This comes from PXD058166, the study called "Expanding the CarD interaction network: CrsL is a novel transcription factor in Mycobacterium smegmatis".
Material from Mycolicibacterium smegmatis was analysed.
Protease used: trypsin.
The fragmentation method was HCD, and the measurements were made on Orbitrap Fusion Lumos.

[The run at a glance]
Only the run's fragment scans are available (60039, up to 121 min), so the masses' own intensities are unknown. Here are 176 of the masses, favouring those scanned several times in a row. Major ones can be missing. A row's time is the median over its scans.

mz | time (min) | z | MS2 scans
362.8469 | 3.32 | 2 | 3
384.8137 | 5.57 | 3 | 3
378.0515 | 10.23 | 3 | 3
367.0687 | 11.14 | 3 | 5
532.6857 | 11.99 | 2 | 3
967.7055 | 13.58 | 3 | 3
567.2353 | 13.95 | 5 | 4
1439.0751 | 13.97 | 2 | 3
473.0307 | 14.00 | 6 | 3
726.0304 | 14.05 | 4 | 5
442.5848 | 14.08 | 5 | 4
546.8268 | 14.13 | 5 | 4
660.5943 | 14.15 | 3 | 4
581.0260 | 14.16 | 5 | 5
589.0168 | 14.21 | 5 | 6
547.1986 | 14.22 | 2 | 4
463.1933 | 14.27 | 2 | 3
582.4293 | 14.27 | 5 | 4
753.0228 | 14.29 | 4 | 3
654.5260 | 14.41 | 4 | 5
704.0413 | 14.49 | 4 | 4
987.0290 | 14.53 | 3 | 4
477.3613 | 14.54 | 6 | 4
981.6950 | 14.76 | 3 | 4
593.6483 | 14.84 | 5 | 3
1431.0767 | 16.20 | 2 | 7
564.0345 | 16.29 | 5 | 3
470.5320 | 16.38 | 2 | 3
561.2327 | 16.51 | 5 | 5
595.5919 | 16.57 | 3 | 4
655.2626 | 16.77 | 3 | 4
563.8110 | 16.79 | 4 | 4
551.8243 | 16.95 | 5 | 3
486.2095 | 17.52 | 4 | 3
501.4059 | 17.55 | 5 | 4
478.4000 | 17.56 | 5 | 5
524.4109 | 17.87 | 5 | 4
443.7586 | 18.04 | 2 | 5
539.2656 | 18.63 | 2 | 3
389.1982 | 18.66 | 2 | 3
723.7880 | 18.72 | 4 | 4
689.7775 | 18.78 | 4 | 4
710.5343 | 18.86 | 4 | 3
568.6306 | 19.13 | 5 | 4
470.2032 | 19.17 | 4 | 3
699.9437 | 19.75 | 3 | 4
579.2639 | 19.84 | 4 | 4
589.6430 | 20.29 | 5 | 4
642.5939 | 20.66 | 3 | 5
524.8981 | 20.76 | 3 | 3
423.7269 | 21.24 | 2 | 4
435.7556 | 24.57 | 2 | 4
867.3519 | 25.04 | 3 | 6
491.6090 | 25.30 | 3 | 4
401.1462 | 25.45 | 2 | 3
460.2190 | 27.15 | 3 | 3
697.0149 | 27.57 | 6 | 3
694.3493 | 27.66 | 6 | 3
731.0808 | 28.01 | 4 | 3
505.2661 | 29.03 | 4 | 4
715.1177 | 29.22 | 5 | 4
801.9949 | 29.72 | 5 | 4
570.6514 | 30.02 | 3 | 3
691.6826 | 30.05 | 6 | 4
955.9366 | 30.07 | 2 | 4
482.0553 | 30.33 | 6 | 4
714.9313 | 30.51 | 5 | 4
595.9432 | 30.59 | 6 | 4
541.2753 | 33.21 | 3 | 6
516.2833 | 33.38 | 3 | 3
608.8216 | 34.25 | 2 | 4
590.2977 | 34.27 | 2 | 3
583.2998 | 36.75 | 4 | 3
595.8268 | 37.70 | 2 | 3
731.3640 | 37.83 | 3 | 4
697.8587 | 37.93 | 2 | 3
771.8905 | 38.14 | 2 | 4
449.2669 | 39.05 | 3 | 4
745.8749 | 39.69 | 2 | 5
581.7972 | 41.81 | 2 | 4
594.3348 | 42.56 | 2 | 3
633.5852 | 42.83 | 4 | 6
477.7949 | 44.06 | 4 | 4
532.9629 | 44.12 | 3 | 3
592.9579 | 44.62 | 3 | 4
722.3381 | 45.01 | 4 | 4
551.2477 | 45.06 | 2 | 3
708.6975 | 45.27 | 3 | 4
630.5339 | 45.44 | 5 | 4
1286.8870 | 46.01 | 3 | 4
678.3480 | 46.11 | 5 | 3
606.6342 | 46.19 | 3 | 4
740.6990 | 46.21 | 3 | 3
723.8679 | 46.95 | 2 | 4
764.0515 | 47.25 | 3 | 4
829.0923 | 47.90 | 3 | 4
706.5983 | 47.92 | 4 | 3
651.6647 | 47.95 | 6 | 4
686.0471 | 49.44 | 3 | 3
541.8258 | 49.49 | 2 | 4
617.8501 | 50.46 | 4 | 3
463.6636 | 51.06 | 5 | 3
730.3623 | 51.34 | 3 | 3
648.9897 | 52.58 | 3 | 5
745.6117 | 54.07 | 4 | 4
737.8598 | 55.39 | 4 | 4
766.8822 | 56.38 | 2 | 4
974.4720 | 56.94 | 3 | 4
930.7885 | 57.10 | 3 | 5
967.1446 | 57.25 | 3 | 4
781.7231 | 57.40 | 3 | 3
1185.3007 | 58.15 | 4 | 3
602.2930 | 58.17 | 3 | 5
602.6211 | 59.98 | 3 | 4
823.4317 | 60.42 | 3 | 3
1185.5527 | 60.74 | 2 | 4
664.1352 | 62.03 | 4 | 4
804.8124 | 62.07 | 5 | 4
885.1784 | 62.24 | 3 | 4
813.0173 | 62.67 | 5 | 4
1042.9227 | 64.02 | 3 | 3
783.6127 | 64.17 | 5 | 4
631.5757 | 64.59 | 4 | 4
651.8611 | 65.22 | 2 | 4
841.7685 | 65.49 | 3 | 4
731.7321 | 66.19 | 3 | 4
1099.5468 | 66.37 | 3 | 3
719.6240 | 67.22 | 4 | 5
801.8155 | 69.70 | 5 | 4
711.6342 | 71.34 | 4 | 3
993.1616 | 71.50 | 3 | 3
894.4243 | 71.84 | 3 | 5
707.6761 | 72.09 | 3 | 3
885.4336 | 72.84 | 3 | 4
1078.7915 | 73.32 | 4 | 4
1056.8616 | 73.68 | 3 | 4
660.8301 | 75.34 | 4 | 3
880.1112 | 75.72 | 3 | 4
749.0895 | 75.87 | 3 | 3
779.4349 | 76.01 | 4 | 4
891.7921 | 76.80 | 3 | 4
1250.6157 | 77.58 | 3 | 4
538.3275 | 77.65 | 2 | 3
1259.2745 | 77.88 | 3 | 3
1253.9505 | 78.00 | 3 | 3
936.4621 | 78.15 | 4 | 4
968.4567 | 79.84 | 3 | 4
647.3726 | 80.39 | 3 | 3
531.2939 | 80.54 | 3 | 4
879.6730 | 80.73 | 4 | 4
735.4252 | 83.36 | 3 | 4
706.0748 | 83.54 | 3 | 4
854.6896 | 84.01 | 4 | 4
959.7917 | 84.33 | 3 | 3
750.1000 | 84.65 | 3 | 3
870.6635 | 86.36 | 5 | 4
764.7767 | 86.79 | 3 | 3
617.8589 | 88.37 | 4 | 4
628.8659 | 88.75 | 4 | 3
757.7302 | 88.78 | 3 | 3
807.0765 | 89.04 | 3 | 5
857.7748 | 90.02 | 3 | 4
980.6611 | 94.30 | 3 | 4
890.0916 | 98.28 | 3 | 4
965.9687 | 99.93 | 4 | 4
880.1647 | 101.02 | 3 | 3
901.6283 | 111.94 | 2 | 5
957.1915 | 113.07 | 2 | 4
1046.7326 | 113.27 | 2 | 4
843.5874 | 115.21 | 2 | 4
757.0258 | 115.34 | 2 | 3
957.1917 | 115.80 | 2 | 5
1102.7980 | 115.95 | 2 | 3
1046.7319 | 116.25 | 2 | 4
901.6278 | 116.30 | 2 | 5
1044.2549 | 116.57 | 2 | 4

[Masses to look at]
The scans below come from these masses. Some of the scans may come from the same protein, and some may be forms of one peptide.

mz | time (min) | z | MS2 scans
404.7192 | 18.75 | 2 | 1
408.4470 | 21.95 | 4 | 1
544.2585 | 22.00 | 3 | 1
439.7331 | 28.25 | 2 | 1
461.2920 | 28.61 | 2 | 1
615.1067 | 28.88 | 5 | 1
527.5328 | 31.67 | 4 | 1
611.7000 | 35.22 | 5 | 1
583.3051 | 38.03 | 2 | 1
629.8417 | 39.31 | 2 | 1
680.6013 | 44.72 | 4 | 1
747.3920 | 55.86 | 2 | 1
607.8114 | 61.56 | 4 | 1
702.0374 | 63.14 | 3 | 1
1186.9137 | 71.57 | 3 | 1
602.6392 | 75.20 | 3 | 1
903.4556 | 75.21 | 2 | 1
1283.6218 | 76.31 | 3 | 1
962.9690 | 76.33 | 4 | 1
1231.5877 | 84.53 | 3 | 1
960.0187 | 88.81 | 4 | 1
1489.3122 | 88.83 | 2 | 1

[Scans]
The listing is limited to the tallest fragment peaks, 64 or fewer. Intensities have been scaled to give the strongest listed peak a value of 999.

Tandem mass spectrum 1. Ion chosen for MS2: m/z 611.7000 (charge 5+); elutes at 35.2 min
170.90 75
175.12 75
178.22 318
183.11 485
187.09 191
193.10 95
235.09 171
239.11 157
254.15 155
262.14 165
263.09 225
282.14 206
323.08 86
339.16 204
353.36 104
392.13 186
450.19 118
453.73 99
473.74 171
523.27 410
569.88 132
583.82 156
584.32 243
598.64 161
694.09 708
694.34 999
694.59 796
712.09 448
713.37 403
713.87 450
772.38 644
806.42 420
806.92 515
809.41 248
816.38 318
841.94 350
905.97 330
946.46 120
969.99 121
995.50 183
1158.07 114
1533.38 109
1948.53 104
Possible peptides:
1. [Gln->pyro-Glu]-QVAGYTHPTSGTIKFEGHDVHAEYASLR | fairly high, 90%
Assigned peaks: 772.38 = y21+++, 183.11 = a2, 523.27 = y9++, 809.41 = y7, 282.14 = b3, 339.16 = b4, 473.74 = y8++, 254.15 = a3, 946.46 = y8, 1158.07 = y21++, 193.10 = b2-H2O, 175.12 = y1

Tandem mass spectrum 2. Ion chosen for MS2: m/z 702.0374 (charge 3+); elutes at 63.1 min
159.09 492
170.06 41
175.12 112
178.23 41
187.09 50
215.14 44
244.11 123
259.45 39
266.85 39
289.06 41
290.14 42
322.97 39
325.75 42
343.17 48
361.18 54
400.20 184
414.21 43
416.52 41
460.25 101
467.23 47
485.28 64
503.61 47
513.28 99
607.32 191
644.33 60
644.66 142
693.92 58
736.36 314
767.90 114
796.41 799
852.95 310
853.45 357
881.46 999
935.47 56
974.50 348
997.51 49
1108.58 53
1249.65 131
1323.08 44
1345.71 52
Possible peptides: unidentified

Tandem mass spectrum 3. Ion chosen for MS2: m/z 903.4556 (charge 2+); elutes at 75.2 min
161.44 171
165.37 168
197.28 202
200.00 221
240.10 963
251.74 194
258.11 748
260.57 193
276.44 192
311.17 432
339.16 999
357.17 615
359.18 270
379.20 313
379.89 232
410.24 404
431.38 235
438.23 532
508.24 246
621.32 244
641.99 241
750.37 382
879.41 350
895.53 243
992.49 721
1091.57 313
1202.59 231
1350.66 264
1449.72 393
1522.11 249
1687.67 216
Possible peptides:
1. EQVVMQVLEELEMTK | high, 99%
Assigned peaks: 339.16 = b3-H2O, 240.10 = b2-H2O, 258.11 = b2, 992.49 = y8, 357.17 = b3, 438.23 = b4-H2O, 1449.72 = y12, 750.37 = y6, 879.41 = y7, 379.20 = y3, 1091.57 = y9, 359.18 = int VMQ, 1350.66 = y11, 508.24 = y4, 621.32 = y5, 1202.59 = y10-NH3

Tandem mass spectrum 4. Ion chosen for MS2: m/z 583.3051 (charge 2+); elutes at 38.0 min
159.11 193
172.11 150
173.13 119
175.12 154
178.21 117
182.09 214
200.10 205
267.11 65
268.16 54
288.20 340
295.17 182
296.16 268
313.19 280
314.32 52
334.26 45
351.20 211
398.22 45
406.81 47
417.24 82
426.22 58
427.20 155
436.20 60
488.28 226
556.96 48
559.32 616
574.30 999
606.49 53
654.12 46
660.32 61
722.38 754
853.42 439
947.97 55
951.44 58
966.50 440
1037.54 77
Possible peptides:
1. QALMYAAELR | high, 99%
Assigned peaks: 574.30 = precursor-H2O++, 722.38 = y6, 559.32 = y5, 966.50 = y8, 853.42 = y7, 288.20 = y2, 313.19 = b3, 296.16 = b3-NH3, 488.28 = y4, 182.09 = b2-H2O, 200.10 = b2, 295.17 = b3-H2O, 427.20 = b4-NH3, 175.12 = y1, 172.11 = a2, 417.24 = y3, 1037.54 = y9, 660.32 = b6-H2O, 426.22 = b4-H2O

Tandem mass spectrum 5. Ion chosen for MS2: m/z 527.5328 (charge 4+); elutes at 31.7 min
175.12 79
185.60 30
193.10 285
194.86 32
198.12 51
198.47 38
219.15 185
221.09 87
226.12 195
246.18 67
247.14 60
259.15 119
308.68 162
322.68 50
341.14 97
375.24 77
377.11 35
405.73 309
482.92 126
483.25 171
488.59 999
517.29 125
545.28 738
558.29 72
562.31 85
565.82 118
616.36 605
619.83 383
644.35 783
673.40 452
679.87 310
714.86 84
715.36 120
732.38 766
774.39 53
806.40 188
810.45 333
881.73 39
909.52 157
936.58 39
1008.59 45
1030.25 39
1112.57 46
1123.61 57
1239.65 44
Possible peptides:
1. SRIGMVPQDDVVHGQLTVR | high, 99%
Assigned peaks: 488.59 = y13+++, 644.35 = b6, 732.38 = y13++, 545.28 = b5, 616.36 = a6, 673.40 = y6, 619.83 = y11++, 810.45 = y7, 405.73 = y7++, 226.12 = int PQ, 909.52 = y8, 517.29 = a5, 341.14 = int PQD, 562.31 = y10++, 175.12 = y1, 375.24 = y3, 1123.61 = y10, 198.12 = int PQ-CO, 322.68 = b6++, 1008.59 = y9

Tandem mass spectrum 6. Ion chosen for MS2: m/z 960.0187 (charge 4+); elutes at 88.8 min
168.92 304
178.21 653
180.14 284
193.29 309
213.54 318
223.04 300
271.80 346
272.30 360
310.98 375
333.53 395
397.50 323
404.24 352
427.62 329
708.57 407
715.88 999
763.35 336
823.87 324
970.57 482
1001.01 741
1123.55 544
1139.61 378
Possible peptides:
1. ASVALELLTGPSLLILDEPTSGLDPALDRQVMTMLR as its M+1 isotope | low, 60%
2. none of these | low, 40%
Assigned peaks: 715.88 = y12++, 1001.01 = y18++, 1139.61 = b12

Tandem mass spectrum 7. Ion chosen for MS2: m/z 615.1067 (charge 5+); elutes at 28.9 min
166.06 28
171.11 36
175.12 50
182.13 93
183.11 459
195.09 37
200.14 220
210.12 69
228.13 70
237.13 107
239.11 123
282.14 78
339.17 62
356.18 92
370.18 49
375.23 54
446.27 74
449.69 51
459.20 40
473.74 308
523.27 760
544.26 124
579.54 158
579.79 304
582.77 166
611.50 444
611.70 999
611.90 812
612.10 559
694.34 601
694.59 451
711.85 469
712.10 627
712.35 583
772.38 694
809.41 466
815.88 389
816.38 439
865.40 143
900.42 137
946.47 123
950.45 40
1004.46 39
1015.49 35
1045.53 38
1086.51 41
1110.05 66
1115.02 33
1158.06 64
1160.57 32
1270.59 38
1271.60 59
Compared with scan 1, the neutral mass is about 17.03 Da heavier. The peaks in common include that scan's y1, y7, y8, y8++, y9++ and y21+++.
Possible peptides:
1. QVAGYTHPTSGTIKFEGHDVHAEYASLR | fairly high, 90%
Assigned peaks: 611.70 = precursor-NH3^5, 611.90 = precursor-NH3^5 iso1, 523.27 = y9++, 772.38 = y21+++, 612.10 = precursor-NH3^5 iso2, 809.41 = y7, 611.50 = precursor-H2O^5, 816.38 = y14++ iso1, 815.88 = y14++, 473.74 = y8++, 200.14 = a2, 544.26 = y14+++, 946.47 = y8, 239.11 = int TH, 237.13 = int VH, 282.14 = b3-NH3, 446.27 = y4, 228.13 = b2, 210.12 = b2-H2O, 339.17 = b4-NH3, 375.23 = y3, 175.12 = y1, 370.18 = b7-H2O++, 459.20 = int GYTH, 1045.53 = y9, 195.09 = int GH, 171.11 = int VA, 1160.57 = y10

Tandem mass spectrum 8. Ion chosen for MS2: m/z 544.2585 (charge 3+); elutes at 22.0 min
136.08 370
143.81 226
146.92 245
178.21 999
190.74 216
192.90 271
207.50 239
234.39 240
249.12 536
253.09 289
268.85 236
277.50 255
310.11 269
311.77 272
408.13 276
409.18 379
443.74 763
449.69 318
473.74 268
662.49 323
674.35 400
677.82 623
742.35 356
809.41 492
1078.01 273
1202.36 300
Possible peptides:
1. FEGHDVHAEYASLR | fairly high, 90%
Assigned peaks: 677.82 = y12++, 249.12 = a2, 809.41 = y7, 409.18 = int GHDV, 136.08 = imm. Y, 742.35 = y13++, 310.11 = int GHD, 473.74 = y8++

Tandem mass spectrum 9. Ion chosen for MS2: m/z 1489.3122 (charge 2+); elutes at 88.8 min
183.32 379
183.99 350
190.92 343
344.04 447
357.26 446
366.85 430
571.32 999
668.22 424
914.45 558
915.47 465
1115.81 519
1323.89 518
Possible peptides: no confident match

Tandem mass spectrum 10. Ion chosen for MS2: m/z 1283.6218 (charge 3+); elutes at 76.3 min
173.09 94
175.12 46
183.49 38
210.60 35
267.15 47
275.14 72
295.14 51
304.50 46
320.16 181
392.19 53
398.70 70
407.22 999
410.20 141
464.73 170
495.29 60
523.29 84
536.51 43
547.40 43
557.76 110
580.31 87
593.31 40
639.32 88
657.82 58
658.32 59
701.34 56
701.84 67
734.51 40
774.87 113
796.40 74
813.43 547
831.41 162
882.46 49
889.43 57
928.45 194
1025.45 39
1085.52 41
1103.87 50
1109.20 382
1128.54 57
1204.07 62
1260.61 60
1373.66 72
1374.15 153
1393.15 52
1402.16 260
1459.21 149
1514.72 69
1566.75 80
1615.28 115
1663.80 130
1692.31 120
Possible peptides:
1. TAFFGPPSQIGPELGTTNWADIFSTVADDPAEANRR | fairly high, 90%
Assigned peaks: 407.22 = y7++, 813.43 = y7, 1402.16 = y26++, 928.45 = y8, 320.16 = b3, 464.73 = y8++, 831.41 = y15++, 1374.15 = y25++ iso1, 410.20 = int PPSQ, 774.87 = y14++, 557.76 = y10++, 173.09 = b2, 639.32 = int PAEANR, 580.31 = int PPSQIG, 523.29 = int PPSQI, 796.40 = y7-NH3, 1373.66 = y25++, 398.70 = y7-NH3++, 701.84 = y13++ iso1, 1204.07 = y22++, 1260.61 = y23++, 658.32 = y12++ iso1, 657.82 = y12++, 701.34 = y13++, 1393.15 = y26-H2O++, 295.14 = int FF, 267.15 = int FF-CO, 175.12 = y1

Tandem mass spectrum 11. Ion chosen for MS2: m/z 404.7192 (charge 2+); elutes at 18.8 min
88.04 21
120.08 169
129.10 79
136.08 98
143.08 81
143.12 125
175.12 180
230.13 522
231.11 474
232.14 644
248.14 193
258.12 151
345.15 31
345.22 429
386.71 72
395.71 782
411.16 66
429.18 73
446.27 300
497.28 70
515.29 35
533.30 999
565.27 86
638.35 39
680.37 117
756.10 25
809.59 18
Possible peptides:
1. QFSTIGR | high, 99%
Assigned peaks: 533.30 = y5, 395.71 = precursor-H2O++, 232.14 = y2, 345.22 = y3, 446.27 = y4, 248.14 = a2, 175.12 = y1, 120.08 = imm. F, 258.12 = b2-H2O, 680.37 = y6, 515.29 = y5-H2O, 345.15 = b3-H2O

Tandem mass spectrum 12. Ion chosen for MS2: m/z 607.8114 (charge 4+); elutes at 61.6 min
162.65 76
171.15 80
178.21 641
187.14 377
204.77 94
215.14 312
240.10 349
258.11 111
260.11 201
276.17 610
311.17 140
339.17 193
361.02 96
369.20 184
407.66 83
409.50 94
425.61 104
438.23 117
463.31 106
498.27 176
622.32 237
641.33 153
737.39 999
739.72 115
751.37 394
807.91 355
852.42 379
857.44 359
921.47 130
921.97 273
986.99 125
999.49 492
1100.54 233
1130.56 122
Possible peptides:
1. EQVVMQVLEELEMTKHLDTR | high, 99%
Assigned peaks: 276.17 = y2, 751.37 = y12++, 857.44 = y14++, 807.91 = y13++, 240.10 = b2-H2O, 921.97 = y15++ iso1, 622.32 = y10++, 339.17 = b3-H2O, 641.33 = y5, 921.47 = y15++, 986.99 = y16++, 1130.56 = y9, 438.23 = b4-H2O, 258.11 = b2

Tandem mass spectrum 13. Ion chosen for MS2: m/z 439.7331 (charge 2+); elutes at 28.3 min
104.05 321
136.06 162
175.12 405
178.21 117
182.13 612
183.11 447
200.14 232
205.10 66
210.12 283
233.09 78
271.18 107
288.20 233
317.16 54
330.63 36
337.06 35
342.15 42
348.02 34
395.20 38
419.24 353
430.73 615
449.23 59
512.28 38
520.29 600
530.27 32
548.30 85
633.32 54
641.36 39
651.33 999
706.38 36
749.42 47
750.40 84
Possible peptides:
1. QVMTMLR | high, 99%
Assigned peaks: 651.33 = y5, 430.73 = precursor-H2O++, 520.29 = y4, 175.12 = y1, 419.24 = y3, 104.05 = imm. M, 210.12 = b2-H2O, 288.20 = y2, 200.14 = a2, 271.18 = y2-NH3, 750.40 = y6, 233.09 = int MT, 205.10 = int MT-CO, 317.16 = y5-H2O++, 633.32 = y5-H2O, 342.15 = b3-NH3

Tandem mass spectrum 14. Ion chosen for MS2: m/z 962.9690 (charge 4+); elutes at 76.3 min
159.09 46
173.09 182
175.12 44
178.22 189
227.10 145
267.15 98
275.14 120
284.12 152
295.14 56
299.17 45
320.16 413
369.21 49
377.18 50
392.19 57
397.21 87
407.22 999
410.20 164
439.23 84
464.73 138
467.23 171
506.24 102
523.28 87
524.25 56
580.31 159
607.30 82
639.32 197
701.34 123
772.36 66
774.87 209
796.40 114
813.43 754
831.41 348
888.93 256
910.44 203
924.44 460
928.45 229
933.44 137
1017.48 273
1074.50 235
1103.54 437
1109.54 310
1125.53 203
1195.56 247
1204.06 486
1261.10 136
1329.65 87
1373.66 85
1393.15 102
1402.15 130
The same neutral mass as scan 10, at another charge and at about the same time. The peaks in common include that scan's y8, y8++, y13++, y14++, y15++, y22++, y25++ and y26++.
Possible peptides:
1. TAFFGPPSQIGPELGTTNWADIFSTVADDPAEANRR | high, 99%
Assigned peaks: 407.22 = y7++, 813.43 = y7, 1204.06 = y22++, 924.44 = y17++, 320.16 = b3, 831.41 = y15++, 1017.48 = y18++, 888.93 = y16++, 1074.50 = y19++, 928.45 = y8, 774.87 = y14++, 910.44 = y8-H2O, 639.32 = int PAEANR, 173.09 = b2, 467.23 = b4, 410.20 = int PPSQ, 580.31 = int PPSQIG, 284.12 = int GPE, 227.10 = int PE, 464.73 = y8++, 933.44 = b9, 1402.15 = y26++, 701.34 = y13++, 796.40 = y7-NH3, 506.24 = b5-H2O, 1393.15 = y26-H2O++, 267.15 = int FF-CO, 1329.65 = b13, 523.28 = int PPSQI, 397.21 = int IGPE, 1373.66 = y25++, 439.23 = a4, 607.30 = y11++, 524.25 = b5, 295.14 = int FF, 159.09 = imm. W, 299.17 = int QIG, 175.12 = y1

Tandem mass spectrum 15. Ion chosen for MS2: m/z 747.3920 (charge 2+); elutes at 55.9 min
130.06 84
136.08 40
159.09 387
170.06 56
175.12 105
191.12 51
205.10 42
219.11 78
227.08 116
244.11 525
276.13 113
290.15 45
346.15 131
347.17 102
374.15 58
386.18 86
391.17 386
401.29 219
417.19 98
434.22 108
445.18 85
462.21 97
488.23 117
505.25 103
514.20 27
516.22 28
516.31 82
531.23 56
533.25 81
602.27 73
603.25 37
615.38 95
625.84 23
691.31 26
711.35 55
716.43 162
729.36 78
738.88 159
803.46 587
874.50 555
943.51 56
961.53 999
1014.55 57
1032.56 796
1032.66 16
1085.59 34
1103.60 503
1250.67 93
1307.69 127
Possible peptides:
1. WGFAASASTVDLIR | high, 99%
Assigned peaks: 961.53 = y9, 1032.56 = y10, 803.46 = y7, 874.50 = y8, 244.11 = b2, 1103.60 = y11, 159.09 = imm. W, 391.17 = b3, 401.29 = y3, 716.43 = y6, 738.88 = precursor-NH3++, 1307.69 = y13, 276.13 = int GFA, 434.22 = a4, 175.12 = y1, 505.25 = a5, 347.17 = int GFAA, 462.21 = b4, 615.38 = y5, 1250.67 = y12, 516.31 = y4, 533.25 = b5, 219.11 = int FA, 602.27 = b6-H2O, 1014.55 = y10-H2O, 943.51 = y9-H2O, 191.12 = int FA-CO, 290.15 = int FAA, 205.10 = int GF, 1085.59 = y11-H2O, 691.31 = b7, 625.84 = y12++

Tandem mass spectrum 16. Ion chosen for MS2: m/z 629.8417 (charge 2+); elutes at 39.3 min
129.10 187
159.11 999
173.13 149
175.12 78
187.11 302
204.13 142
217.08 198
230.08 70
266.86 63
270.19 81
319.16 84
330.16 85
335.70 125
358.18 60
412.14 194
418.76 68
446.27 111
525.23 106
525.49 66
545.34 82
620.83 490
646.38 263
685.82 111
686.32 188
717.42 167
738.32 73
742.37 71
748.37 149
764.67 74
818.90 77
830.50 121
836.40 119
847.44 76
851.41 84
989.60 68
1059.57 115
Possible peptides:
1. QAGGDLATVLASR | high, 99%
Assigned peaks: 620.83 = precursor-H2O++, 646.38 = y6, 412.14 = b5-NH3, 717.42 = y7, 830.50 = y8, 1059.57 = y11, 446.27 = y4, 525.23 = b6-NH3, 545.34 = y5, 175.12 = y1, 230.08 = int GGD

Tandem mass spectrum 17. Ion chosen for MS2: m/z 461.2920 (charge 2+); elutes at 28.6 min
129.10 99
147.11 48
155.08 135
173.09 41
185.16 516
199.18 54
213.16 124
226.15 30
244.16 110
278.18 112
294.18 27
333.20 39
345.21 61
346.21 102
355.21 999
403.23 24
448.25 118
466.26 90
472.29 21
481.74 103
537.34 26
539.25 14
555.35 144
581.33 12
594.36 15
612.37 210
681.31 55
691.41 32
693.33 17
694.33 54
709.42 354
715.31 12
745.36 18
Possible peptides:
1. LVPGPLTPK | high, 99%
Assigned peaks: 355.21 = y7++, 185.16 = a2, 709.42 = y7, 612.37 = y6, 555.35 = y5, 155.08 = int PG, 213.16 = b2, 278.18 = y5++, 244.16 = y2, 346.21 = y7-H2O++, 129.10 = y1-H2O, 466.26 = int PGPLT, 345.21 = y3, 147.11 = y1, 691.41 = y7-H2O, 226.15 = y2-H2O, 537.34 = y5-H2O, 594.36 = y6-H2O

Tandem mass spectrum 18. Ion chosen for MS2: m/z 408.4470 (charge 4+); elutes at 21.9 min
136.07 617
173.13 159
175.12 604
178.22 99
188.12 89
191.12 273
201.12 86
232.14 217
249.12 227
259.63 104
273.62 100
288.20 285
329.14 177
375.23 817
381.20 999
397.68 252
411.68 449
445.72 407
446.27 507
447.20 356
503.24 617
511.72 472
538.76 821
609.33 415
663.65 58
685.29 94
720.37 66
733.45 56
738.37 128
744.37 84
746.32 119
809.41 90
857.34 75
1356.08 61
Relative to scan 7, this peptide measures about 1440.74 Da lighter. Recurring here: scan 7's y1, y3, y4 and y7.
Possible peptides:
1. FEGHDVHAEYASLR | high, 99%
Assigned peaks: 375.23 = y3, 136.07 = imm. Y, 175.12 = y1, 446.27 = y4, 511.72 = b9++, 411.68 = b7++, 609.33 = y5, 447.20 = b8++, 288.20 = y2, 249.12 = a2, 173.13 = int SL-CO, 738.37 = y6, 685.29 = b6, 809.41 = y7, 188.12 = y3++, 201.12 = int SL, 720.37 = y6-H2O

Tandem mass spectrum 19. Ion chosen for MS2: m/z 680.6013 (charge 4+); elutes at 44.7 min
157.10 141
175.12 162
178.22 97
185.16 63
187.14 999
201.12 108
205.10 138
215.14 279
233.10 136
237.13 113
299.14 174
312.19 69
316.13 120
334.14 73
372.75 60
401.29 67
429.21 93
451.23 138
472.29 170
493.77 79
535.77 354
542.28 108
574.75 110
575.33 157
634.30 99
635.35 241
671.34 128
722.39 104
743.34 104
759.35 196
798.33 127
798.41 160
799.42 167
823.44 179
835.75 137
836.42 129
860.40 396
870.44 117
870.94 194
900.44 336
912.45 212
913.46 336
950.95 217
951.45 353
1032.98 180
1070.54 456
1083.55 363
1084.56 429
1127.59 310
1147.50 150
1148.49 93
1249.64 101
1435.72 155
Possible peptides:
1. TIGEVASRPLPDGLDQPLTGFENHR | low, 60%
2. none of these | low, 40%
Assigned peaks: 187.14 = a2, 1070.54 = y9, 860.40 = y7, 535.77 = y9++, 215.14 = b2, 759.35 = y6, 175.12 = y1, 205.10 = y3-NH3++, 835.75 = y23+++, 312.19 = int PLT
Further peaks fit a co-eluting peptide: TMTLNYYSPLR (2+, m/z 679.84): 233.10 = b2, 334.14 = b3, 472.29 = y4, 635.35 = y5, 798.41 = y6, 912.45 = y7

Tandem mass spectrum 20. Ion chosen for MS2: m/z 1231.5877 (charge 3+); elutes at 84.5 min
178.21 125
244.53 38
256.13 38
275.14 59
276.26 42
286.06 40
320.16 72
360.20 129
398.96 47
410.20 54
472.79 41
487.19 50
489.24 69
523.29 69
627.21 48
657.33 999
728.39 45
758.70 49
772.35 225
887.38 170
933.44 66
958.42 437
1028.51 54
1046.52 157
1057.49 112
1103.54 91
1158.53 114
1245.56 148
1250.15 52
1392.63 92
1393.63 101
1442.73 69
Against scan 10, the neutral mass is about 156.10 Da lighter. Recurring here: that scan's b3. Moved by the same mass: scan 10's y7 to 657.33 (y6 here), y8 to 772.35 (y7 here).
Possible peptides:
1. TAFFGPPSQIGPELGTTNWADIFSTVADDPAEANR | fairly high, 90%
Assigned peaks: 657.33 = y6, 958.42 = y9, 772.35 = y7, 887.38 = y8, 1046.52 = b10, 1245.56 = y12, 360.20 = y3, 1158.53 = y11, 1057.49 = y10, 1393.63 = y13 iso1, 1392.63 = y13, 1103.54 = b11, 320.16 = b3, 1442.73 = b14, 489.24 = y4, 523.29 = int PPSQI, 933.44 = b9, 410.20 = int PPSQ, 1028.51 = b10-H2O, 487.19 = int NWAD

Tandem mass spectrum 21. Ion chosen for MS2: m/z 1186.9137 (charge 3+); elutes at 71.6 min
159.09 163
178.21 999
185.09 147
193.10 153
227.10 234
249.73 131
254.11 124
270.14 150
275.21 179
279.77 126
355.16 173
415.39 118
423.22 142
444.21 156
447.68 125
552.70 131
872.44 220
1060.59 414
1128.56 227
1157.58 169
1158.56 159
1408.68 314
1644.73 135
Possible peptides: no confident match

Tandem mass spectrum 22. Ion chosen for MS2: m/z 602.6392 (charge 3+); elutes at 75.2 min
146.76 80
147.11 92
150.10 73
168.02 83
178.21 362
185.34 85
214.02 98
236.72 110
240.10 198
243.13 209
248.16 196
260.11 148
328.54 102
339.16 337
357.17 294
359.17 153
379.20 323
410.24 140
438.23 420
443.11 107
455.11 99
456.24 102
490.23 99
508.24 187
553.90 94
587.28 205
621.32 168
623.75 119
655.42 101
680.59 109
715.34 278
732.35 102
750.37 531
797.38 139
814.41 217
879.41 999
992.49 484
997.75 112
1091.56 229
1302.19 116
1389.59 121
The same neutral mass as scan 3, at another charge and at about the same time. Shared peaks include that scan's b3, y3, y4, y5, y6, y7, y8 and y9.
Possible peptides:
1. EQVVMQVLEELEMTK | high, 99%
Assigned peaks: 879.41 = y7, 750.37 = y6, 992.49 = y8, 438.23 = b4-H2O, 339.16 = b3-H2O, 379.20 = y3, 357.17 = b3, 715.34 = b6, 1091.56 = y9, 814.41 = b7, 243.13 = int LE, 587.28 = b5, 240.10 = b2-H2O, 248.16 = y2, 508.24 = y4, 621.32 = y5, 359.17 = int VMQ, 260.11 = int MQ, 797.38 = b7-NH3, 456.24 = b4, 490.23 = y4-H2O, 147.11 = y1

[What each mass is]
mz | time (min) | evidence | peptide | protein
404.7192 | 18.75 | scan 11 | QFSTIGR | Conserved transmembrane ATP-binding protein ABC transporter (I7G4H0)
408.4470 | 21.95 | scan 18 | FEGHDVHAEYASLR | Conserved transmembrane ATP-binding protein ABC transporter (I7G4H0)
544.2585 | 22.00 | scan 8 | FEGHDVHAEYASLR | Conserved transmembrane ATP-binding protein ABC transporter (I7G4H0)
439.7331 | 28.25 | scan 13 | QVMTMLR | Conserved transmembrane ATP-binding protein ABC transporter (I7G4H0)
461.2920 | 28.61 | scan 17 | LVPGPLTPK | Conserved transmembrane ATP-binding protein ABC transporter (I7G4H0)
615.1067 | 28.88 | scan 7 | QVAGYTHPTSGTIKFEGHDVHAEYASLR | Conserved transmembrane ATP-binding protein ABC transporter (I7G4H0)
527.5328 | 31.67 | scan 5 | SRIGMVPQDDVVHGQLTVR | Conserved transmembrane ATP-binding protein ABC transporter (I7G4H0)
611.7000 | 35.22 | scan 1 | [Gln->pyro-Glu]-QVAGYTHPTSGTIKFEGHDVHAEYASLR | Conserved transmembrane ATP-binding protein ABC transporter (I7G4H0)
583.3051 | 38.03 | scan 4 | QALMYAAELR | Conserved transmembrane ATP-binding protein ABC transporter (I7G4H0)
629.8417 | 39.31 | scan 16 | QAGGDLATVLASR | MSMEG_5130
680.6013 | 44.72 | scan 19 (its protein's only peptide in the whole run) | TIGEVASRPLPDGLDQPLTGFENHR (uncertain) | gatD, if the peptide is right (rests on one peptide)
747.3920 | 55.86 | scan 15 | WGFAASASTVDLIR | Conserved transmembrane ATP-binding protein ABC transporter (I7G4H0)
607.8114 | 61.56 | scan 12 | EQVVMQVLEELEMTKHLDTR | Conserved transmembrane ATP-binding protein ABC transporter (I7G4H0)
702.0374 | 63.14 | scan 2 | unknown | -
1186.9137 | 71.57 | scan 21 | unknown | -
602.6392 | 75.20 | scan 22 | EQVVMQVLEELEMTK | Conserved transmembrane ATP-binding protein ABC transporter (I7G4H0)
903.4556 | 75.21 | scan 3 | EQVVMQVLEELEMTK | Conserved transmembrane ATP-binding protein ABC transporter (I7G4H0)
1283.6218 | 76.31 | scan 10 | TAFFGPPSQIGPELGTTNWADIFSTVADDPAEANRR | Conserved transmembrane ATP-binding protein ABC transporter (I7G4H0)
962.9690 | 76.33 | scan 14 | TAFFGPPSQIGPELGTTNWADIFSTVADDPAEANRR | Conserved transmembrane ATP-binding protein ABC transporter (I7G4H0)
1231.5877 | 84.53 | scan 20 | TAFFGPPSQIGPELGTTNWADIFSTVADDPAEANR | Conserved transmembrane ATP-binding protein ABC transporter (I7G4H0)
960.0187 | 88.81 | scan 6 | ASVALELLTGPSLLILDEPTSGLDPALDRQVMTMLR as its M+1 isotope (uncertain) | Conserved transmembrane ATP-binding protein ABC transporter (I7G4H0), if the peptide is right
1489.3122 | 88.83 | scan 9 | unknown | -

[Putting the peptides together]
- Scans 1, 3, 4, 5, 7, 8, 10, 11, 12, 13, 14, 15, 17, 18, 20 and 22: 12 peptides of Conserved transmembrane ATP-binding protein ABC transporter (MSMEI_1603, I7G4H0). These scans cover residues 397-453, 464-483, 524-530, 564-599, 631-637 and 842-864 of its 902 residues. Scan 6 may belong here too.